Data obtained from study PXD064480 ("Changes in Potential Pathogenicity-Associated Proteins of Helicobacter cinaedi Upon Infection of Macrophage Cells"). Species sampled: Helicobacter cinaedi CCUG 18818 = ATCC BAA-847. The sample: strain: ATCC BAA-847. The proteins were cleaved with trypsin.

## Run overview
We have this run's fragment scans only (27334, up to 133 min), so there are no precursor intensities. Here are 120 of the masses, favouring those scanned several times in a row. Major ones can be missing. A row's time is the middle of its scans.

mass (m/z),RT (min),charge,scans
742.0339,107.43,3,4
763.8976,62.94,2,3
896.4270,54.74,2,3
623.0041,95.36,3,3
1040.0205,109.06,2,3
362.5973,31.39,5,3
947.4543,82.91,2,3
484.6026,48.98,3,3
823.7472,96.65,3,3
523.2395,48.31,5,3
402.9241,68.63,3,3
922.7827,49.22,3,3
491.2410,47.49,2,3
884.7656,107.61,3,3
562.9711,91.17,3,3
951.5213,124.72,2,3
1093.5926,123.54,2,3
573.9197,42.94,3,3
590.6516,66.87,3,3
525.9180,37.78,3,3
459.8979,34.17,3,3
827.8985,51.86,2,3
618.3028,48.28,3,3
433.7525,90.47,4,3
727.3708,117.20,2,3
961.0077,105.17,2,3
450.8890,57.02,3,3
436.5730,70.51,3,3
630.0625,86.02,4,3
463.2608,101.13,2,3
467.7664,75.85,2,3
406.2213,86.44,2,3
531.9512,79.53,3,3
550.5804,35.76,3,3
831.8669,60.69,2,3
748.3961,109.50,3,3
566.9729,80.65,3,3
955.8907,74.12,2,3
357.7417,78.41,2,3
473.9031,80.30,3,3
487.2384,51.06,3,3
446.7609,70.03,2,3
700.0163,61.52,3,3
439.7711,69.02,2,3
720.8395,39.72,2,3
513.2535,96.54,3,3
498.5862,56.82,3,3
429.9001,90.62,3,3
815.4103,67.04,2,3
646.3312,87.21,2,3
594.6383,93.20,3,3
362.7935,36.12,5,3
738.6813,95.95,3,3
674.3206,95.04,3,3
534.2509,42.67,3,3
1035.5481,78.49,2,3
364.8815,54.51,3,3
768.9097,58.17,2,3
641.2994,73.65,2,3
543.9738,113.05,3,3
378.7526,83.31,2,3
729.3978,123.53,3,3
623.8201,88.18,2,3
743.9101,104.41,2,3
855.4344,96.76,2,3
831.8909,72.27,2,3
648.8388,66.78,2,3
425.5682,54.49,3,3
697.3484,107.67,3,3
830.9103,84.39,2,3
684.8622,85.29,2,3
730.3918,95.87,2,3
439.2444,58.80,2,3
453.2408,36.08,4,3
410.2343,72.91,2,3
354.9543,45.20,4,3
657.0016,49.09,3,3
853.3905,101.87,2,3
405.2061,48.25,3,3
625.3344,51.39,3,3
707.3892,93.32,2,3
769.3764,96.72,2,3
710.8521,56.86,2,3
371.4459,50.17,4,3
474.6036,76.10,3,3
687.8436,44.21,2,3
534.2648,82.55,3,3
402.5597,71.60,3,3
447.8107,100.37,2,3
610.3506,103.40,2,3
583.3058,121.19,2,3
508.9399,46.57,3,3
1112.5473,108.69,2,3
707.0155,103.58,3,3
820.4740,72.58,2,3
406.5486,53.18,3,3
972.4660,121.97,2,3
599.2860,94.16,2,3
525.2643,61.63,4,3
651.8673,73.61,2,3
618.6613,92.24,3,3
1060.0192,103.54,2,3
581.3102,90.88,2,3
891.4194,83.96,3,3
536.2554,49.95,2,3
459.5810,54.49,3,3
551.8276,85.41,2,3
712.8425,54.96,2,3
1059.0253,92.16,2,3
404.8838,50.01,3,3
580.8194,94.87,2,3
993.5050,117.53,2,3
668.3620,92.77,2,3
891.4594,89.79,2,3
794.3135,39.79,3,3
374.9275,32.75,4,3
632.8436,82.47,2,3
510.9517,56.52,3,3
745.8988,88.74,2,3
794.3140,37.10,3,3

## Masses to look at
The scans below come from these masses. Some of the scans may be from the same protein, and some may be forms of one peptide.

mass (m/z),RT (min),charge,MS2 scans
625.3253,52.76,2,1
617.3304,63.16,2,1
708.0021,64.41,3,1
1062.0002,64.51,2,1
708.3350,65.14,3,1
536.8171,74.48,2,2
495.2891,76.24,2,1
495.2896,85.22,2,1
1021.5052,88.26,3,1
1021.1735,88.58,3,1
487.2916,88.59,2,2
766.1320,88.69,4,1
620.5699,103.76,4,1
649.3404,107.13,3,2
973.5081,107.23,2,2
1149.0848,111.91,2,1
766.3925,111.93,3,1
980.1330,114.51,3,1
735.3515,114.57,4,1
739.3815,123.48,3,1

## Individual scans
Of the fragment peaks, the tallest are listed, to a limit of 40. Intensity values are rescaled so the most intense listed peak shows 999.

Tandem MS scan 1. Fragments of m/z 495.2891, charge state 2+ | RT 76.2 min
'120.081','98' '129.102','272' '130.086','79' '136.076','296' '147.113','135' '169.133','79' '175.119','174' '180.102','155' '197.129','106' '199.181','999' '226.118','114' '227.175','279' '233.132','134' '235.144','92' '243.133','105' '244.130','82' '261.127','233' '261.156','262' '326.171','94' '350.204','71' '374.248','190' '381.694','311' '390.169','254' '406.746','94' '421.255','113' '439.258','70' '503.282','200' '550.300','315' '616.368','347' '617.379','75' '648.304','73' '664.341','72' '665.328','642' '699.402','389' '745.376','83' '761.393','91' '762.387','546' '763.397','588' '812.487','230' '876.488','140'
Peaks accounted for: 147.113 y1, 261.156 y2, 503.282 y4, 616.368 y5, 763.397 y6, 876.488 y7, 227.175 b2, 129.102 y1-H2O, 130.086 y1-NH3, 244.130 y2-NH3, 699.402 y6-CH4SO, 812.487 y7-CH4SO, 199.181 a2, 390.169 int. M[Oxidation]IE
Putative peptide: ILM[Oxidation]IELNK (0.99)
From: 2-oxoglutarate-acceptor oxidoreductase subunit (oorA, A0AAI8MNW6)

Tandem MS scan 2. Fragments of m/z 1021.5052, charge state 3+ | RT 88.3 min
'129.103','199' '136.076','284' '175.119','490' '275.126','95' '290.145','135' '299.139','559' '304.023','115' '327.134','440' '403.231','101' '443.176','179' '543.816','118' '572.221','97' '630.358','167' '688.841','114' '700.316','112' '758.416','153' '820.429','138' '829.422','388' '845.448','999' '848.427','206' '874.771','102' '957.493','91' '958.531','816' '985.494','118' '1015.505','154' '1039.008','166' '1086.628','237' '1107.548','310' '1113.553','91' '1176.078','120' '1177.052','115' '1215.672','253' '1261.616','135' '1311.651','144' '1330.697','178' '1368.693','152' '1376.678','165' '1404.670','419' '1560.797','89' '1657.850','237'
Peaks accounted for: 175.119 y1, 290.145 y2, 403.231 y3, 630.358 y5, 758.416 y6, 845.448 y7, 958.531 y8, 1086.628 y9, 543.816 y9²⁺, 1215.672 y10, 1330.697 y11, 1560.797 y13, 1657.850 y14, 829.422 y14²⁺, 1039.008 y19²⁺, 1107.548 y20²⁺, 1176.078 y21²⁺, 1311.651 y24²⁺, 874.771 y24³⁺, 327.134 b2, 848.427 b7, 985.494 b8, 1113.553 b10, 1404.670 b13, 820.429 y14-H2O²⁺, 299.139 a2, 957.493 a8, 1376.678 a13, 1015.505 precursor-NH3³⁺, 275.126 int. HH, 443.176 int. PTED, 572.221 int. PTEDE, 700.316 int. PTEDEK, 136.076 immonium Y
Putative peptide: YYITGLHHGASGFPTEDEKLSQNLIDR at M+1 (0.99)
From: 2-oxoglutarate-acceptor oxidoreductase subunit (oorA, A0AAI8MNW6)

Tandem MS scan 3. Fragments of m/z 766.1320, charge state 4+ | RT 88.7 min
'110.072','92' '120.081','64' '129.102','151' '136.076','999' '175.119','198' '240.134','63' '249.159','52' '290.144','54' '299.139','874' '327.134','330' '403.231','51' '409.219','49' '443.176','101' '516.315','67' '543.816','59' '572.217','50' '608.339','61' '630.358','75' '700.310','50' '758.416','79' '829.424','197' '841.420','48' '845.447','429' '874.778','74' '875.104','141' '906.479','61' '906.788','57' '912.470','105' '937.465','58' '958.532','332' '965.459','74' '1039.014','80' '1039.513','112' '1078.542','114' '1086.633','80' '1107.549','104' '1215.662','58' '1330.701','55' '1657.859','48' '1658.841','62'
Peaks accounted for: 175.119 y1, 290.144 y2, 403.231 y3, 516.315 y4, 630.358 y5, 758.416 y6, 845.447 y7, 958.532 y8, 1086.633 y9, 543.816 y9²⁺, 1215.662 y10, 608.339 y10²⁺, 1330.701 y11, 1657.859 y14, 829.424 y14²⁺, 1039.014 y19²⁺, 1107.549 y20²⁺, 874.778 y24³⁺, 912.470 y25³⁺, 327.134 b2, 299.139 a2, 409.219 int. TGLH, 443.176 int. PTED, 572.217 int. PTEDE, 700.310 int. PTEDEK, 110.072 immonium H, 120.081 immonium F, 136.076 immonium Y, 875.104 y24³⁺ 13C, 1039.513 y19²⁺ 13C
Putative peptide: YYITGLHHGASGFPTEDEKLSQNLIDR (0.99)
From: 2-oxoglutarate-acceptor oxidoreductase subunit (oorA, A0AAI8MNW6)

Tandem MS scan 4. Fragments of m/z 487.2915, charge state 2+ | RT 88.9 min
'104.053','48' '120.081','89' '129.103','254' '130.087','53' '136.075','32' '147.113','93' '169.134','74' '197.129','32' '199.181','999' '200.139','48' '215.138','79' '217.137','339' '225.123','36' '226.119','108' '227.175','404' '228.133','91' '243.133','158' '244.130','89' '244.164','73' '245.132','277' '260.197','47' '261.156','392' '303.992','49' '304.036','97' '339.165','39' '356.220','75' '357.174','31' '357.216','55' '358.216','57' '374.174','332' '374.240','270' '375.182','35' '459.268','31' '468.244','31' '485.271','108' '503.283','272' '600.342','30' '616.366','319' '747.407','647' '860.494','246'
Compared with scan 1, this peptide measures about 16.00 Da lighter. The peaks in common include that scan's b2, y1, y2, y4 and y5. Shifted by that mass: scan 1's y6 to 747.407, y7 to 860.494.
Peaks accounted for: 147.113 y1, 261.156 y2, 374.240 y3, 503.283 y4, 616.366 y5, 747.407 y6, 860.494 y7, 227.175 b2, 358.216 b3, 600.342 b5, 129.103 y1-H2O, 130.087 y1-NH3, 244.130 y2-NH3, 357.216 y3-NH3, 485.271 y4-H2O, 199.181 a2, 200.139 int. LN-CO, 215.138 int. IE-CO, 217.137 int. LM-CO, 225.123 int. IE-H2O, 228.133 int. LN, 243.133 int. IE, 245.132 int. LM, 356.220 int. IEL, 374.174 int. MIE, 104.053 immonium M
Putative peptide: ILMIELNK (0.99)
From: 2-oxoglutarate-acceptor oxidoreductase subunit (oorA, A0AAI8MNW6)

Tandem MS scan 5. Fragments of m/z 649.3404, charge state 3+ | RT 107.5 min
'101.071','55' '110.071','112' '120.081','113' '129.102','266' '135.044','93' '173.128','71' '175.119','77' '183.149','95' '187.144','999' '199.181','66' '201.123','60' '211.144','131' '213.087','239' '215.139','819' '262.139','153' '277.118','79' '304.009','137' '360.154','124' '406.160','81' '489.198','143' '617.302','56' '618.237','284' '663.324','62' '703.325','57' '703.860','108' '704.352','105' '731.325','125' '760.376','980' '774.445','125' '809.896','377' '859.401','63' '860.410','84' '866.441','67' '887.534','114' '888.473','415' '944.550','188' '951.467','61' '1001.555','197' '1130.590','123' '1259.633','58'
Peaks accounted for: 175.119 y1, 663.324 y5, 760.376 y6, 888.473 y7, 1001.555 y8, 1130.590 y9, 1259.633 y10, 703.860 y11²⁺, 809.896 y13²⁺, 866.441 y14²⁺, 215.139 b2, 187.144 a2, 183.149 int. IP-CO, 211.144 int. IP, 213.087 int. PD, 277.118 int. FE, 360.154 int. PDF, 406.160 int. FEE, 489.198 int. PDFE, 618.237 int. PDFEE, 731.325 int. PDFEEI, 120.081 immonium F
Putative peptide: TLIPDFEEIKPTIC[Carbamidomethyl]NR (0.99)
From: 2-oxoglutarate-acceptor oxidoreductase subunit (oorA, A0AAI8MNW6)

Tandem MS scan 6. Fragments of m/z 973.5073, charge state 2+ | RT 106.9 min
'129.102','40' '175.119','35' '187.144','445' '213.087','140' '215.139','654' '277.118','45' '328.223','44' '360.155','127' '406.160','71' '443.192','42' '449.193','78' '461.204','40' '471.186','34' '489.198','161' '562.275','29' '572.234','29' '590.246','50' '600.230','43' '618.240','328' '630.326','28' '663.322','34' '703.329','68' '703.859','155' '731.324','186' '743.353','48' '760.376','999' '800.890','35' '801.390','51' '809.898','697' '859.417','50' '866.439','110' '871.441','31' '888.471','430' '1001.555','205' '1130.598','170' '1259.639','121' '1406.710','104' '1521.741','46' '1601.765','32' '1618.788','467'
The same neutral mass as scan 5, at another charge. The peaks in common include scan 5's y6, y7, y8, y9, y10, y11²⁺, y13²⁺ and y14²⁺.
Peaks accounted for: 175.119 y1, 449.193 y3, 562.275 y4, 663.322 y5, 760.376 y6, 888.471 y7, 1001.555 y8, 1130.598 y9, 1259.639 y10, 630.326 y10²⁺, 1406.710 y11, 703.859 y11²⁺, 1521.741 y12, 1618.788 y13, 809.898 y13²⁺, 866.439 y14²⁺, 215.139 b2, 328.223 b3, 743.353 y6-NH3, 871.441 y7-NH3, 1601.765 y13-NH3, 800.890 y13-H2O²⁺, 801.390 y13-NH3²⁺, 187.144 a2, 213.087 int. PD, 277.118 int. FE, 360.155 int. PDF, 406.160 int. FEE, 489.198 int. PDFE, 618.240 int. PDFEE, 731.324 int. PDFEEI
Putative peptide: TLIPDFEEIKPTIC[Carbamidomethyl]NR (0.99)
From: 2-oxoglutarate-acceptor oxidoreductase subunit (oorA, A0AAI8MNW6)

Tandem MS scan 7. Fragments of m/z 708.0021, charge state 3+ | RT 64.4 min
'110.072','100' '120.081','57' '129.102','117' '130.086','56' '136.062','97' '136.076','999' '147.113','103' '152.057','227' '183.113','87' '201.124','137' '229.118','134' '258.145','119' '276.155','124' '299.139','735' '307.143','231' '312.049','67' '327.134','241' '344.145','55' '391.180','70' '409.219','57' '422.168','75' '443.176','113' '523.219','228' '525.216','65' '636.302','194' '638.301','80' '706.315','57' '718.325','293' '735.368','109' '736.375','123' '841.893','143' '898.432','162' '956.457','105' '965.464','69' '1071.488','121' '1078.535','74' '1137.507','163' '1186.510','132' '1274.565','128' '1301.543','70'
Compared with scan 3, this peptide measures about 939.51 Da lighter. The peaks in common include that scan's b2. Moved by the same mass: that scan's y10 to 276.155 (y2 here), y11 to 391.180 (y3 here).
Peaks accounted for: 147.113 y1, 276.155 y2, 391.180 y3, 718.325 y6, 1137.507 y11, 1274.565 y12, 706.315 y13²⁺, 841.893 y16²⁺, 898.432 y17²⁺, 327.134 b2, 129.102 y1-H2O, 130.086 y1-NH3, 258.145 y2-H2O, 299.139 a2, 409.219 int. TGLH, 443.176 int. PTED, 110.072 immonium H, 120.081 immonium F, 136.076 immonium Y
Putative peptide: YYITGLHHGASGFPTEDEK (0.99)
From: 2-oxoglutarate-acceptor oxidoreductase subunit (oorA, A0AAI8MNW6)

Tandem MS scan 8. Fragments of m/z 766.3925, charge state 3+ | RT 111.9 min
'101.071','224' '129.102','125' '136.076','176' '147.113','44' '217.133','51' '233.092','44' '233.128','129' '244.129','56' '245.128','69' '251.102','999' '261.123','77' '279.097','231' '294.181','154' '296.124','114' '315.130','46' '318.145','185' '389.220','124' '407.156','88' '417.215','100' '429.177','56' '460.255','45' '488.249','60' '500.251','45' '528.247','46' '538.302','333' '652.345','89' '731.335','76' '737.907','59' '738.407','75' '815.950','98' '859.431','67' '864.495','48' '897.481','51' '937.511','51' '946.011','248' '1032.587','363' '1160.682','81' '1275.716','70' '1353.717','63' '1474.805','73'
Peaks accounted for: 147.113 y1, 294.181 y2, 538.302 y4, 652.345 y5, 864.495 y7, 1032.587 y9, 1160.682 y10, 1275.716 y11, 1474.805 y13, 737.907 y13²⁺, 815.950 y15²⁺, 897.481 y16²⁺, 946.011 y17²⁺, 279.097 b2, 407.156 b3, 129.102 y1-H2O, 251.102 a2, 217.133 int. PF-CO, 233.128 int. PY-CO, 244.129 int. DK, 245.128 int. PF, 261.123 int. PY, 315.130 int. AQD, 318.145 int. PYG, 417.215 int. PYGV, 488.249 int. PYGVA, 101.071 immonium Q, 136.076 immonium Y, 738.407 y13²⁺ 13C
Putative peptide: DYQPYGVAQDKPAVLNPFFK (0.99)
From: 2-oxoglutarate-acceptor oxidoreductase subunit (oorA, A0AAI8MNW6)

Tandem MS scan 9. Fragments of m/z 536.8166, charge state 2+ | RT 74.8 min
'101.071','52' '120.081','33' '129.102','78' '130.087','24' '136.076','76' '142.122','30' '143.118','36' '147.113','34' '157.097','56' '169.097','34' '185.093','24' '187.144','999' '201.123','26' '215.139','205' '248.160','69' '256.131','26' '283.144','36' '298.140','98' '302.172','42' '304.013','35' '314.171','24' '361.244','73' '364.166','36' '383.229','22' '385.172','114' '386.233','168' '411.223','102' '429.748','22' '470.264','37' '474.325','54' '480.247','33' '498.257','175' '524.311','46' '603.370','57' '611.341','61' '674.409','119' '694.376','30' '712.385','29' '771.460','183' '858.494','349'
Peaks accounted for: 147.113 y1, 248.160 y2, 361.244 y3, 474.325 y4, 603.370 y5, 674.409 y6, 771.460 y7, 386.233 y7²⁺, 858.494 y8, 429.748 y8²⁺, 215.139 b2, 302.172 b3, 470.264 b5, 712.385 b7, 129.102 y1-H2O, 130.087 y1-NH3, 694.376 b7-H2O, 187.144 a2, 157.097 int. SP-CO, 169.097 int. PA, 185.093 int. SP, 201.123 int. IS, 256.131 int. SPA, 298.140 int. PAE, 314.171 int. AEI, 385.172 int. SPAE, 411.223 int. PAEI, 524.311 int. PAEII
Putative peptide: TISPAEIITK (0.99)
From: 2-oxoglutarate-acceptor oxidoreductase subunit (oorA, A0AAI8MNW6)

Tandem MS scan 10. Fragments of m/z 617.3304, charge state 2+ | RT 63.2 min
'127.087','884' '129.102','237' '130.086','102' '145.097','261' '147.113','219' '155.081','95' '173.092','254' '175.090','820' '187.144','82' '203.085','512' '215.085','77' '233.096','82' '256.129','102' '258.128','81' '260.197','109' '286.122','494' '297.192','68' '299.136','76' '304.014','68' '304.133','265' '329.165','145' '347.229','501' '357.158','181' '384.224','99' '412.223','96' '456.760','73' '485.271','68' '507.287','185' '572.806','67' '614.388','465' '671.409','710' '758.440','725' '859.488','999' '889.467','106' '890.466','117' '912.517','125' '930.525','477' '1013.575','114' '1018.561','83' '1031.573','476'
Peaks accounted for: 147.113 y1, 260.197 y2, 347.229 y3, 614.388 y6, 671.409 y7, 758.440 y8, 859.488 y9, 930.525 y10, 1031.573 y11, 203.085 b2, 304.133 b3, 129.102 y1-H2O, 130.086 y1-NH3, 912.517 y10-H2O, 456.760 y10-H2O²⁺, 507.287 y11-H2O²⁺, 572.806 y12-H2O²⁺, 286.122 b3-H2O, 357.158 b4-H2O, 175.090 a2, 127.087 int. GP-CO, 145.097 int. TA-CO, 155.081 int. GP, 173.092 int. TA, 215.085 int. MT-H2O, 233.096 int. MT, 299.136 int. SGPG
Putative peptide: AMTATSGPGISLK (0.99)
From: 2-oxoglutarate-acceptor oxidoreductase subunit (oorA, A0AAI8MNW6)

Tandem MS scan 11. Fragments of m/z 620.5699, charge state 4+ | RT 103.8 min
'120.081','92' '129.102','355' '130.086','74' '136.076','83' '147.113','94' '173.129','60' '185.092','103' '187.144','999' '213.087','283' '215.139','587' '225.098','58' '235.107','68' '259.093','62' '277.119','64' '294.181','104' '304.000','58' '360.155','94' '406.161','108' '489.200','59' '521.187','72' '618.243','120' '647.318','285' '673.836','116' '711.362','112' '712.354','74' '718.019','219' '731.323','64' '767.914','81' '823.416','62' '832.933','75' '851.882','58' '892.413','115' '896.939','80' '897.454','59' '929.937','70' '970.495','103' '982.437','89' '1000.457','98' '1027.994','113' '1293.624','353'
Against scan 6, this peptide measures about 533.25 Da heavier. Recurring here: scan 6's b2. Shifted by that mass, divided by the ion's charge: scan 6's y3 to 982.437 (y7 here), y6 to 1293.624 (y10 here), y10²⁺ to 896.939 (y14²⁺ here), y11²⁺ to 970.495 (y15²⁺ here).
Peaks accounted for: 147.113 y1, 294.181 y2, 982.437 y7, 1293.624 y10, 647.318 y10²⁺, 711.362 y11²⁺, 767.914 y12²⁺, 896.939 y14²⁺, 970.495 y15²⁺, 1027.994 y16²⁺, 718.019 y17³⁺, 215.139 b2, 129.102 y1-H2O, 130.086 y1-NH3, 823.416 y13-H2O²⁺, 187.144 a2, 185.092 int. PD-CO, 213.087 int. PD, 259.093 int. EE, 277.119 int. FE, 360.155 int. PDF, 406.161 int. FEE, 489.200 int. PDFE, 521.187 int. DFEE, 618.243 int. PDFEE, 731.323 int. PDFEEI, 120.081 immonium F
Putative peptide: TLIPDFEEIKPTIC[Carbamidomethyl]NREEFK (0.99)
From: 2-oxoglutarate-acceptor oxidoreductase subunit (oorA, A0AAI8MNW6)

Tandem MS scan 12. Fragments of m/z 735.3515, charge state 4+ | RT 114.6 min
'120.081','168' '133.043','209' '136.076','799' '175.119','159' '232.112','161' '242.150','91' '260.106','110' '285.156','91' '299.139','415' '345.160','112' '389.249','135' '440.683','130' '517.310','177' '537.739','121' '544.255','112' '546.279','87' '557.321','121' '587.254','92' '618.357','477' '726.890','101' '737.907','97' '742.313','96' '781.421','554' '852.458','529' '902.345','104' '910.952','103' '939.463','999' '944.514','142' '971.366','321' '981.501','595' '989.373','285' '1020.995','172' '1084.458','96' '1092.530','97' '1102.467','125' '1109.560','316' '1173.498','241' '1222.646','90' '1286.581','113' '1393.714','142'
Peaks accounted for: 175.119 y1, 389.249 y3, 517.310 y4, 618.357 y5, 781.421 y6, 852.458 y7, 981.501 y8, 1109.560 y9, 1222.646 y10, 1393.714 y12, 742.313 b7, 902.345 b8, 989.373 b9, 1102.467 b10, 1173.498 b11, 587.254 b11²⁺, 1286.581 b12, 1092.530 y9-NH3, 546.279 y9-H2O²⁺, 971.366 b9-H2O, 1084.458 b10-H2O, 232.112 int. C[Carbamidomethyl]V-CO, 242.150 int. LQ, 260.106 int. C[Carbamidomethyl]V, 285.156 int. GNL, 345.160 int. ALC[Carbamidomethyl], 120.081 immonium F, 133.043 immonium C(cam), 136.076 immonium Y
Putative peptide: SPTHGDFC[Carbamidomethyl]SIALC[Carbamidomethyl]VGNLQEAYTQTIR (0.99)
From: 2-oxoglutarate-acceptor oxidoreductase subunit (oorA, A0AAI8MNW6)

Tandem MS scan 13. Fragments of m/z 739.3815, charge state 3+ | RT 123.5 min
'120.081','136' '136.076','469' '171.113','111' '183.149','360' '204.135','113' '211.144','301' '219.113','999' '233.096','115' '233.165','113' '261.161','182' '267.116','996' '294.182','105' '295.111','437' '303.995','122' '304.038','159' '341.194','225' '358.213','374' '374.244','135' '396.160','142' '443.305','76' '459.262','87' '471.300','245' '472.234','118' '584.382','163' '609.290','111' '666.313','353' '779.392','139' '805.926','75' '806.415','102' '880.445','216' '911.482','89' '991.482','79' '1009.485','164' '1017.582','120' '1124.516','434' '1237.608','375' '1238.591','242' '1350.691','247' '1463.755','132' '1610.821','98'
Peaks accounted for: 204.135 y2, 341.194 y3, 472.234 y4, 609.290 y5, 666.313 y6, 779.392 y7, 880.445 y8, 1009.485 y9, 1124.516 y10, 1237.608 y11, 1350.691 y12, 1463.755 y13, 1610.821 y14, 805.926 y14²⁺, 295.111 b2, 396.160 b3, 991.482 y9-H2O, 267.116 a2, 171.113 int. IG, 183.149 int. PI-CO, 211.144 int. PI, 233.096 int. MT, 233.165 int. IF-CO, 261.161 int. IF, 358.213 int. PIF, 374.244 int. IFL, 459.262 int. TPIF, 471.300 int. PIFL, 584.382 int. PIFLL, 120.081 immonium F, 136.076 immonium Y
Putative peptide: YMTPIFLLLDETIGHMHGK (0.99)
From: 2-oxoglutarate-acceptor oxidoreductase subunit (oorA, A0AAI8MNW6)

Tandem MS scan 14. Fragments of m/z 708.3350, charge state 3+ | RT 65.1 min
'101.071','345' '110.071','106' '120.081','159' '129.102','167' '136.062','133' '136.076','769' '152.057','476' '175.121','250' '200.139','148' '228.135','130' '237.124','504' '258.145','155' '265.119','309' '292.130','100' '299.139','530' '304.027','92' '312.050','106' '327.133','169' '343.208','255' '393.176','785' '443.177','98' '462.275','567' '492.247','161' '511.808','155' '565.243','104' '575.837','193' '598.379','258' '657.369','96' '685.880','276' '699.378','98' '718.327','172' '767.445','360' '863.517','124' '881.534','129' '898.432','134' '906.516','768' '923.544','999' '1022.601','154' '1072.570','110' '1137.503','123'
Peaks accounted for: 718.327 y6, 1137.503 y11, 898.432 y17²⁺, 327.133 b2, 129.102 y1-H2O, 258.145 y2-H2O, 299.139 a2, 292.130 int. SGF, 443.177 int. PTED, 110.071 immonium H, 120.081 immonium F, 136.076 immonium Y
Putative peptide: YYITGLHHGASGFPTEDEK at M+1 (0.60); or something unlisted (0.40)
From: 2-oxoglutarate-acceptor oxidoreductase subunit (oorA, A0AAI8MNW6), if the peptide is right

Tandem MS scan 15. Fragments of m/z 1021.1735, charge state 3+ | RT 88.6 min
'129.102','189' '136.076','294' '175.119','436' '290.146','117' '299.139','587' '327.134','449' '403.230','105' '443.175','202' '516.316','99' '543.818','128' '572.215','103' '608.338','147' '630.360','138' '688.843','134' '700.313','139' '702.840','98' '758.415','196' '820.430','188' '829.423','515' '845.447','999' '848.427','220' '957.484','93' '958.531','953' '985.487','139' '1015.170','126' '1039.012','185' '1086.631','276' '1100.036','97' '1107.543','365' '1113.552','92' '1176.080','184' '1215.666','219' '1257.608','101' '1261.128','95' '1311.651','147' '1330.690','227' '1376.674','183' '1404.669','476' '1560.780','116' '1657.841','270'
The same neutral mass as scan 3, in a different charge state and at about the same time. Shared peaks include that scan's y9²⁺, y10, y10²⁺, y11, y14, y14²⁺, y19²⁺ and y20²⁺.
Peaks accounted for: 175.119 y1, 290.146 y2, 403.230 y3, 516.316 y4, 630.360 y5, 758.415 y6, 845.447 y7, 958.531 y8, 1086.631 y9, 543.818 y9²⁺, 1215.666 y10, 608.338 y10²⁺, 1330.690 y11, 1560.780 y13, 1657.841 y14, 829.423 y14²⁺, 1039.012 y19²⁺, 1107.543 y20²⁺, 1176.080 y21²⁺, 1261.128 y23²⁺, 1311.651 y24²⁺, 327.134 b2, 848.427 b7, 985.487 b8, 1113.552 b10, 1257.608 b12, 1404.669 b13, 702.840 b13²⁺, 1100.036 b20-H2O²⁺, 299.139 a2, 820.430 a7, 1376.674 a13, 1015.170 precursor-H2O³⁺, 443.175 int. PTED, 700.313 int. PTEDEK, 136.076 immonium Y
Putative peptide: YYITGLHHGASGFPTEDEKLSQNLIDR (0.99)
From: 2-oxoglutarate-acceptor oxidoreductase subunit (oorA, A0AAI8MNW6)

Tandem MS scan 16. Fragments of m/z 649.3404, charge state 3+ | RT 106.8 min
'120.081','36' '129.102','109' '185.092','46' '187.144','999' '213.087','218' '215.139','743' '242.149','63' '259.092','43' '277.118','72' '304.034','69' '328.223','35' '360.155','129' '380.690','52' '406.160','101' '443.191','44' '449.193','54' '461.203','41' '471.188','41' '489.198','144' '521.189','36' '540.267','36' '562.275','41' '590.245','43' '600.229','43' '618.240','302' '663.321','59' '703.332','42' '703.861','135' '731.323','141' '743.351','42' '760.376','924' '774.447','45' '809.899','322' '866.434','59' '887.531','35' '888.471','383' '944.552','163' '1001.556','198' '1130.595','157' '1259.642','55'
Same precursor as scan 5. Recurring here: that scan's y6, y7, y8, y9, y10, y11²⁺, y13²⁺ and y14²⁺.
Peaks accounted for: 449.193 y3, 562.275 y4, 663.321 y5, 760.376 y6, 380.690 y6²⁺, 888.471 y7, 1001.556 y8, 1130.595 y9, 1259.642 y10, 703.861 y11²⁺, 809.899 y13²⁺, 540.267 y13³⁺, 866.434 y14²⁺, 215.139 b2, 328.223 b3, 743.351 y6-NH3, 187.144 a2, 185.092 int. PD-CO, 213.087 int. PD, 259.092 int. EE, 277.118 int. FE, 360.155 int. PDF, 406.160 int. FEE, 489.198 int. PDFE, 521.189 int. DFEE, 618.240 int. PDFEE, 731.323 int. PDFEEI, 120.081 immonium F
Putative peptide: TLIPDFEEIKPTIC[Carbamidomethyl]NR (0.99)
From: 2-oxoglutarate-acceptor oxidoreductase subunit (oorA, A0AAI8MNW6)

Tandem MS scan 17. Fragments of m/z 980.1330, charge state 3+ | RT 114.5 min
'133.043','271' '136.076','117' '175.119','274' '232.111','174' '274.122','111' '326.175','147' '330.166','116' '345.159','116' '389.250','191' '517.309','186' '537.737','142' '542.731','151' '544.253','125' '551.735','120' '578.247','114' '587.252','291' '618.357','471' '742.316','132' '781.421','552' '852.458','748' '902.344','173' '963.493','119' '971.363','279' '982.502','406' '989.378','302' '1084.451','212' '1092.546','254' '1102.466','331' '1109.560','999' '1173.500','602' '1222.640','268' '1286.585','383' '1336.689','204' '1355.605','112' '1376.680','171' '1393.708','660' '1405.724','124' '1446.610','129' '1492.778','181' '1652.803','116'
Same neutral mass as scan 12, in a different charge state and at about the same time. Recurring here: that scan's y3, y4, y5, y6, y7, y9, y10 and y12.
Peaks accounted for: 175.119 y1, 389.250 y3, 517.309 y4, 618.357 y5, 781.421 y6, 852.458 y7, 1109.560 y9, 1222.640 y10, 1336.689 y11, 1393.708 y12, 1492.778 y13, 1652.803 y14, 742.316 b7, 902.344 b8, 989.378 b9, 1102.466 b10, 551.735 b10²⁺, 1173.500 b11, 587.252 b11²⁺, 1286.585 b12, 1446.610 b13, 963.493 y8-H2O, 1376.680 y12-NH3, 971.363 b9-H2O, 1084.451 b10-H2O, 542.731 b10-H2O²⁺, 578.247 b11-H2O²⁺, 274.122 int. LC[Carbamidomethyl], 345.159 int. ALC[Carbamidomethyl], 133.043 immonium C(cam), 136.076 immonium Y
Putative peptide: SPTHGDFC[Carbamidomethyl]SIALC[Carbamidomethyl]VGNLQEAYTQTIR (0.99)
From: 2-oxoglutarate-acceptor oxidoreductase subunit (oorA, A0AAI8MNW6)

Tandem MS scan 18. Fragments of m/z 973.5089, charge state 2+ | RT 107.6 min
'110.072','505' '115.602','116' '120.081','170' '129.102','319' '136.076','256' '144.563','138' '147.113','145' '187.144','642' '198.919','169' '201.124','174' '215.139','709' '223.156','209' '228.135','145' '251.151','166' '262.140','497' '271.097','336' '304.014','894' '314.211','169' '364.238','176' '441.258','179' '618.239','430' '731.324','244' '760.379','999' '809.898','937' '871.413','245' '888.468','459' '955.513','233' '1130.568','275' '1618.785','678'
The same precursor as scan 6. Shared peaks include scan 6's b2, y6, y7, y13 and y13²⁺.
Peaks accounted for: 760.379 y6, 888.468 y7, 1618.785 y13, 809.898 y13²⁺, 215.139 b2, 187.144 a2, 618.239 int. PDFEE, 731.324 int. PDFEEI, 120.081 immonium F
Putative peptide: TLIPDFEEIKPTIC[Carbamidomethyl]NR (0.90)
From: 2-oxoglutarate-acceptor oxidoreductase subunit (oorA, A0AAI8MNW6)

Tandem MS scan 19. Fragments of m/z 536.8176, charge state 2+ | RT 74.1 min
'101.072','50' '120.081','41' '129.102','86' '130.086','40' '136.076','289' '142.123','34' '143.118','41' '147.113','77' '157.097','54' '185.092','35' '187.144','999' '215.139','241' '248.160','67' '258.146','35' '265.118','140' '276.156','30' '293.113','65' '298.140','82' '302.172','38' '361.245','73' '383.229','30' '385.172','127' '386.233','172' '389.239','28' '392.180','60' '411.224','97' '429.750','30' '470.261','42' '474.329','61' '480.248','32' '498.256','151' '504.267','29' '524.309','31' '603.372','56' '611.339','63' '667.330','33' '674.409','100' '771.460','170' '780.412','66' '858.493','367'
Same precursor as scan 9. Recurring here: scan 9's y3, y4, y5, y6, y7, y7²⁺, y8 and y8²⁺.
Peaks accounted for: 147.113 y1, 248.160 y2, 361.245 y3, 474.329 y4, 603.372 y5, 674.409 y6, 771.460 y7, 386.233 y7²⁺, 858.493 y8, 429.750 y8²⁺, 215.139 b2, 302.172 b3, 470.261 b5, 129.102 y1-H2O, 130.086 y1-NH3, 187.144 a2, 157.097 int. SP-CO, 185.092 int. SP, 298.140 int. PAE, 385.172 int. SPAE, 411.224 int. PAEI, 524.309 int. PAEII
Putative peptide: TISPAEIITK (0.99)
From: 2-oxoglutarate-acceptor oxidoreductase subunit (oorA, A0AAI8MNW6)

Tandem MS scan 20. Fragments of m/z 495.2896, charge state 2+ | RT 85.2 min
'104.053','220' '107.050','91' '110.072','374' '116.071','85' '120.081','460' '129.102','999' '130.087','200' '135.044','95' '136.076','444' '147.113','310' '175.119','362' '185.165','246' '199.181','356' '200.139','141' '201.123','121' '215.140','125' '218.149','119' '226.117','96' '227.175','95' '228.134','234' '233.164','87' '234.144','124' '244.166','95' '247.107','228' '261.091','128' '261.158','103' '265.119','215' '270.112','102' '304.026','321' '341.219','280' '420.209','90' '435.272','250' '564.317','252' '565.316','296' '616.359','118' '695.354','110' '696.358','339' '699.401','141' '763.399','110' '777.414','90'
The same precursor as scan 1, but 9 min later. Recurring here: scan 1's b2, y1, y2, y5 and y6.
Peaks accounted for: 147.113 y1, 261.158 y2, 616.359 y5, 763.399 y6, 227.175 b2, 129.102 y1-H2O, 130.087 y1-NH3, 699.401 y6-CH4SO, 199.181 a2, 104.053 immonium M
Putative peptide: ILM[Oxidation]IELNK (0.99)
From: 2-oxoglutarate-acceptor oxidoreductase subunit (oorA, A0AAI8MNW6)

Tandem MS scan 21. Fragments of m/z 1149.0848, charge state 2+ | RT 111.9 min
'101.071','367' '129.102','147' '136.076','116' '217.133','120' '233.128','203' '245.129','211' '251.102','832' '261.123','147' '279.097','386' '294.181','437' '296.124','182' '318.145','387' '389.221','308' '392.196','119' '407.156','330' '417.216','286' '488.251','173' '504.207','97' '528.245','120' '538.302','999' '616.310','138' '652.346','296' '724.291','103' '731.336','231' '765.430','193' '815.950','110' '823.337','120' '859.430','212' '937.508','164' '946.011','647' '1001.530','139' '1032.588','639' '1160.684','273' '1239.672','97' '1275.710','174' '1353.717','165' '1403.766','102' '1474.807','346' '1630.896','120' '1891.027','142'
Same neutral mass as scan 8, in a different charge state and at about the same time. Recurring here: that scan's y4, y5, y9, y10, y11, y13, y15²⁺ and y17²⁺.
Peaks accounted for: 294.181 y2, 538.302 y4, 652.346 y5, 765.430 y6, 1032.588 y9, 1160.684 y10, 1275.710 y11, 1403.766 y12, 1474.807 y13, 1630.896 y15, 815.950 y15²⁺, 1891.027 y17, 946.011 y17²⁺, 279.097 b2, 407.156 b3, 504.207 b4, 724.291 b6, 129.102 y1-H2O, 1001.530 y18-NH3²⁺, 251.102 a2, 217.133 int. PF-CO, 233.128 int. PY-CO, 245.129 int. PF, 261.123 int. PY, 318.145 int. PYG, 392.196 int. PFF, 417.216 int. PYGV, 488.251 int. PYGVA, 616.310 int. PYGVAQ, 101.071 immonium Q, 136.076 immonium Y
Putative peptide: DYQPYGVAQDKPAVLNPFFK (0.99)
From: 2-oxoglutarate-acceptor oxidoreductase subunit (oorA, A0AAI8MNW6)

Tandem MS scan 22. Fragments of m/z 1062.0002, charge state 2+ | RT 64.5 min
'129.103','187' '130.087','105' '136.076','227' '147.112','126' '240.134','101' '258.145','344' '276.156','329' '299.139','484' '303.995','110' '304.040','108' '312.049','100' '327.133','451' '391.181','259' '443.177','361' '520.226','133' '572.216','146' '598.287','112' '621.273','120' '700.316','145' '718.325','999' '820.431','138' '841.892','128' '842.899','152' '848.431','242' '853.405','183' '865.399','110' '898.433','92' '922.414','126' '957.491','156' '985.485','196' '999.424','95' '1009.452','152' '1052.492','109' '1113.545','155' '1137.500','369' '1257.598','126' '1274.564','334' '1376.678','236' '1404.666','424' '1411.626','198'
Peaks accounted for: 147.112 y1, 276.156 y2, 391.181 y3, 520.226 y4, 621.273 y5, 718.325 y6, 865.399 y7, 922.414 y8, 1009.452 y9, 1137.500 y11, 1274.564 y12, 1411.626 y13, 841.892 y16²⁺, 898.433 y17²⁺, 327.133 b2, 598.287 b5, 848.431 b7, 985.485 b8, 1113.545 b10, 1257.598 b12, 1404.666 b13, 129.103 y1-H2O, 130.087 y1-NH3, 258.145 y2-H2O, 700.316 y6-H2O, 299.139 a2, 820.431 a7, 957.491 a8, 1376.678 a13, 1052.492 precursor-H2O²⁺, 443.177 int. PTED, 572.216 int. PTEDE, 136.076 immonium Y
Putative peptide: YYITGLHHGASGFPTEDEK at M+1 (0.99)
From: 2-oxoglutarate-acceptor oxidoreductase subunit (oorA, A0AAI8MNW6)

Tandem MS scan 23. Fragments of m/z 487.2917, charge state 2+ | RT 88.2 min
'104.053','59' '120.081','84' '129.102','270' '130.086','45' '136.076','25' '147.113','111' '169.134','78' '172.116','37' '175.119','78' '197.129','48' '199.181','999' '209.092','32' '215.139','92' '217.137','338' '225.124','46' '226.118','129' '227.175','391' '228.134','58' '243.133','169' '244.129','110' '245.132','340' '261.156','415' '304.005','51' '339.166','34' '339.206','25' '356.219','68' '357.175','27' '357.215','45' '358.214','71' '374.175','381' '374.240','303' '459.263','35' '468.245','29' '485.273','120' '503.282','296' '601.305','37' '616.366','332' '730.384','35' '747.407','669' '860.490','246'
The same precursor as scan 4. The peaks in common include that scan's b3, y1, y2, y3, y4, y5, y6 and y7.
Peaks accounted for: 147.113 y1, 261.156 y2, 374.240 y3, 503.282 y4, 616.366 y5, 747.407 y6, 860.490 y7, 227.175 b2, 358.214 b3, 129.102 y1-H2O, 130.086 y1-NH3, 244.129 y2-NH3, 357.215 y3-NH3, 485.273 y4-H2O, 730.384 y6-NH3, 199.181 a2, 215.139 int. IE-CO, 217.137 int. LM-CO, 225.124 int. IE-H2O, 228.134 int. LN, 243.133 int. IE, 245.132 int. LM, 339.166 int. ELN-H2O, 356.219 int. IEL, 357.175 int. ELN, 374.175 int. MIE, 104.053 immonium M
Putative peptide: ILMIELNK (0.99)
From: 2-oxoglutarate-acceptor oxidoreductase subunit (oorA, A0AAI8MNW6)

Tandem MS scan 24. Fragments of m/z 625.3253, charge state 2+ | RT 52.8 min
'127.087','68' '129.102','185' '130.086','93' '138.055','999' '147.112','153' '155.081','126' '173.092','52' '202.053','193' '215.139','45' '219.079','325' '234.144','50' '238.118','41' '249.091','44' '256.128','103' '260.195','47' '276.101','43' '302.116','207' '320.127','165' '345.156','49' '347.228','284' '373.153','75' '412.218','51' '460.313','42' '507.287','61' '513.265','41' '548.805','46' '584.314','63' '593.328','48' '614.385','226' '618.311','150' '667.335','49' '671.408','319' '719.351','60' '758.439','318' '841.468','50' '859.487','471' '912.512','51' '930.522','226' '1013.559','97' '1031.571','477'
Against scan 10, the neutral mass is about 15.99 Da heavier. Shared peaks include that scan's y2, y3, y6, y7, y8, y9, y10 and y11. Shifted by that mass: that scan's b2 to 219.079, b3 to 320.127.
Peaks accounted for: 147.112 y1, 260.195 y2, 347.228 y3, 460.313 y4, 614.385 y6, 671.408 y7, 758.439 y8, 859.487 y9, 930.522 y10, 1031.571 y11, 219.079 b2, 320.127 b3, 129.102 y1-H2O, 130.086 y1-NH3, 841.468 y9-H2O, 912.512 y10-H2O, 1013.559 y11-H2O, 507.287 y11-H2O²⁺, 155.081 b2-CH4SO, 256.128 b3-CH4SO, 302.116 b3-H2O, 373.153 b4-H2O, 593.328 precursor-CH4SO²⁺, 173.092 int. TA, 249.091 int. M[Oxidation]T
Putative peptide: AM[Oxidation]TATSGPGISLK (0.99)
From: 2-oxoglutarate-acceptor oxidoreductase subunit (oorA, A0AAI8MNW6)

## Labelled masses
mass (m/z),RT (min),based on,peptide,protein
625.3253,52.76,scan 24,AM[Oxidation]TATSGPGISLK,oorA
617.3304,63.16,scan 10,AMTATSGPGISLK,oorA
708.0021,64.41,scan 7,YYITGLHHGASGFPTEDEK,oorA
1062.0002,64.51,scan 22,YYITGLHHGASGFPTEDEK at M+1,oorA
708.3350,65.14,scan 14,YYITGLHHGASGFPTEDEK at M+1 (uncertain),"oorA, if the peptide is right"
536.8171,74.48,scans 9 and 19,TISPAEIITK,oorA
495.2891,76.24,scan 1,ILM[Oxidation]IELNK,oorA
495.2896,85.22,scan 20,ILM[Oxidation]IELNK,oorA
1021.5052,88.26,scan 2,YYITGLHHGASGFPTEDEKLSQNLIDR at M+1,oorA
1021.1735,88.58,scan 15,YYITGLHHGASGFPTEDEKLSQNLIDR,oorA
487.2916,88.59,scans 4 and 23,ILMIELNK,oorA
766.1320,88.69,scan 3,YYITGLHHGASGFPTEDEKLSQNLIDR,oorA
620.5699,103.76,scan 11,TLIPDFEEIKPTIC[Carbamidomethyl]NREEFK,oorA
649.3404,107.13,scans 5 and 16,TLIPDFEEIKPTIC[Carbamidomethyl]NR,oorA
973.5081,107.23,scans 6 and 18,TLIPDFEEIKPTIC[Carbamidomethyl]NR,oorA
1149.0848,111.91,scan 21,DYQPYGVAQDKPAVLNPFFK,oorA
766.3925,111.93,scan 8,DYQPYGVAQDKPAVLNPFFK,oorA
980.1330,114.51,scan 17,SPTHGDFC[Carbamidomethyl]SIALC[Carbamidomethyl]VGNLQEAYTQTIR,oorA
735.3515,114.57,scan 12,SPTHGDFC[Carbamidomethyl]SIALC[Carbamidomethyl]VGNLQEAYTQTIR,oorA
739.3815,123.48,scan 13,YMTPIFLLLDETIGHMHGK,oorA

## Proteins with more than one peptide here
- Scans 1, 2, 3, 4, 5, 6, 7, 8, 9, 10, 11, 12, 13, 15, 16, 17, 18, 19, 20, 21, 22, 23 and 24: 10 peptides of 2-oxoglutarate-acceptor oxidoreductase subunit (oorA, A0AAI8MNW6). These scans cover residues 73-85, 127-152, 160-198, 203-222, 226-252, 329-336 and 361-370 of its 374 residues. Scan 14 may belong here too.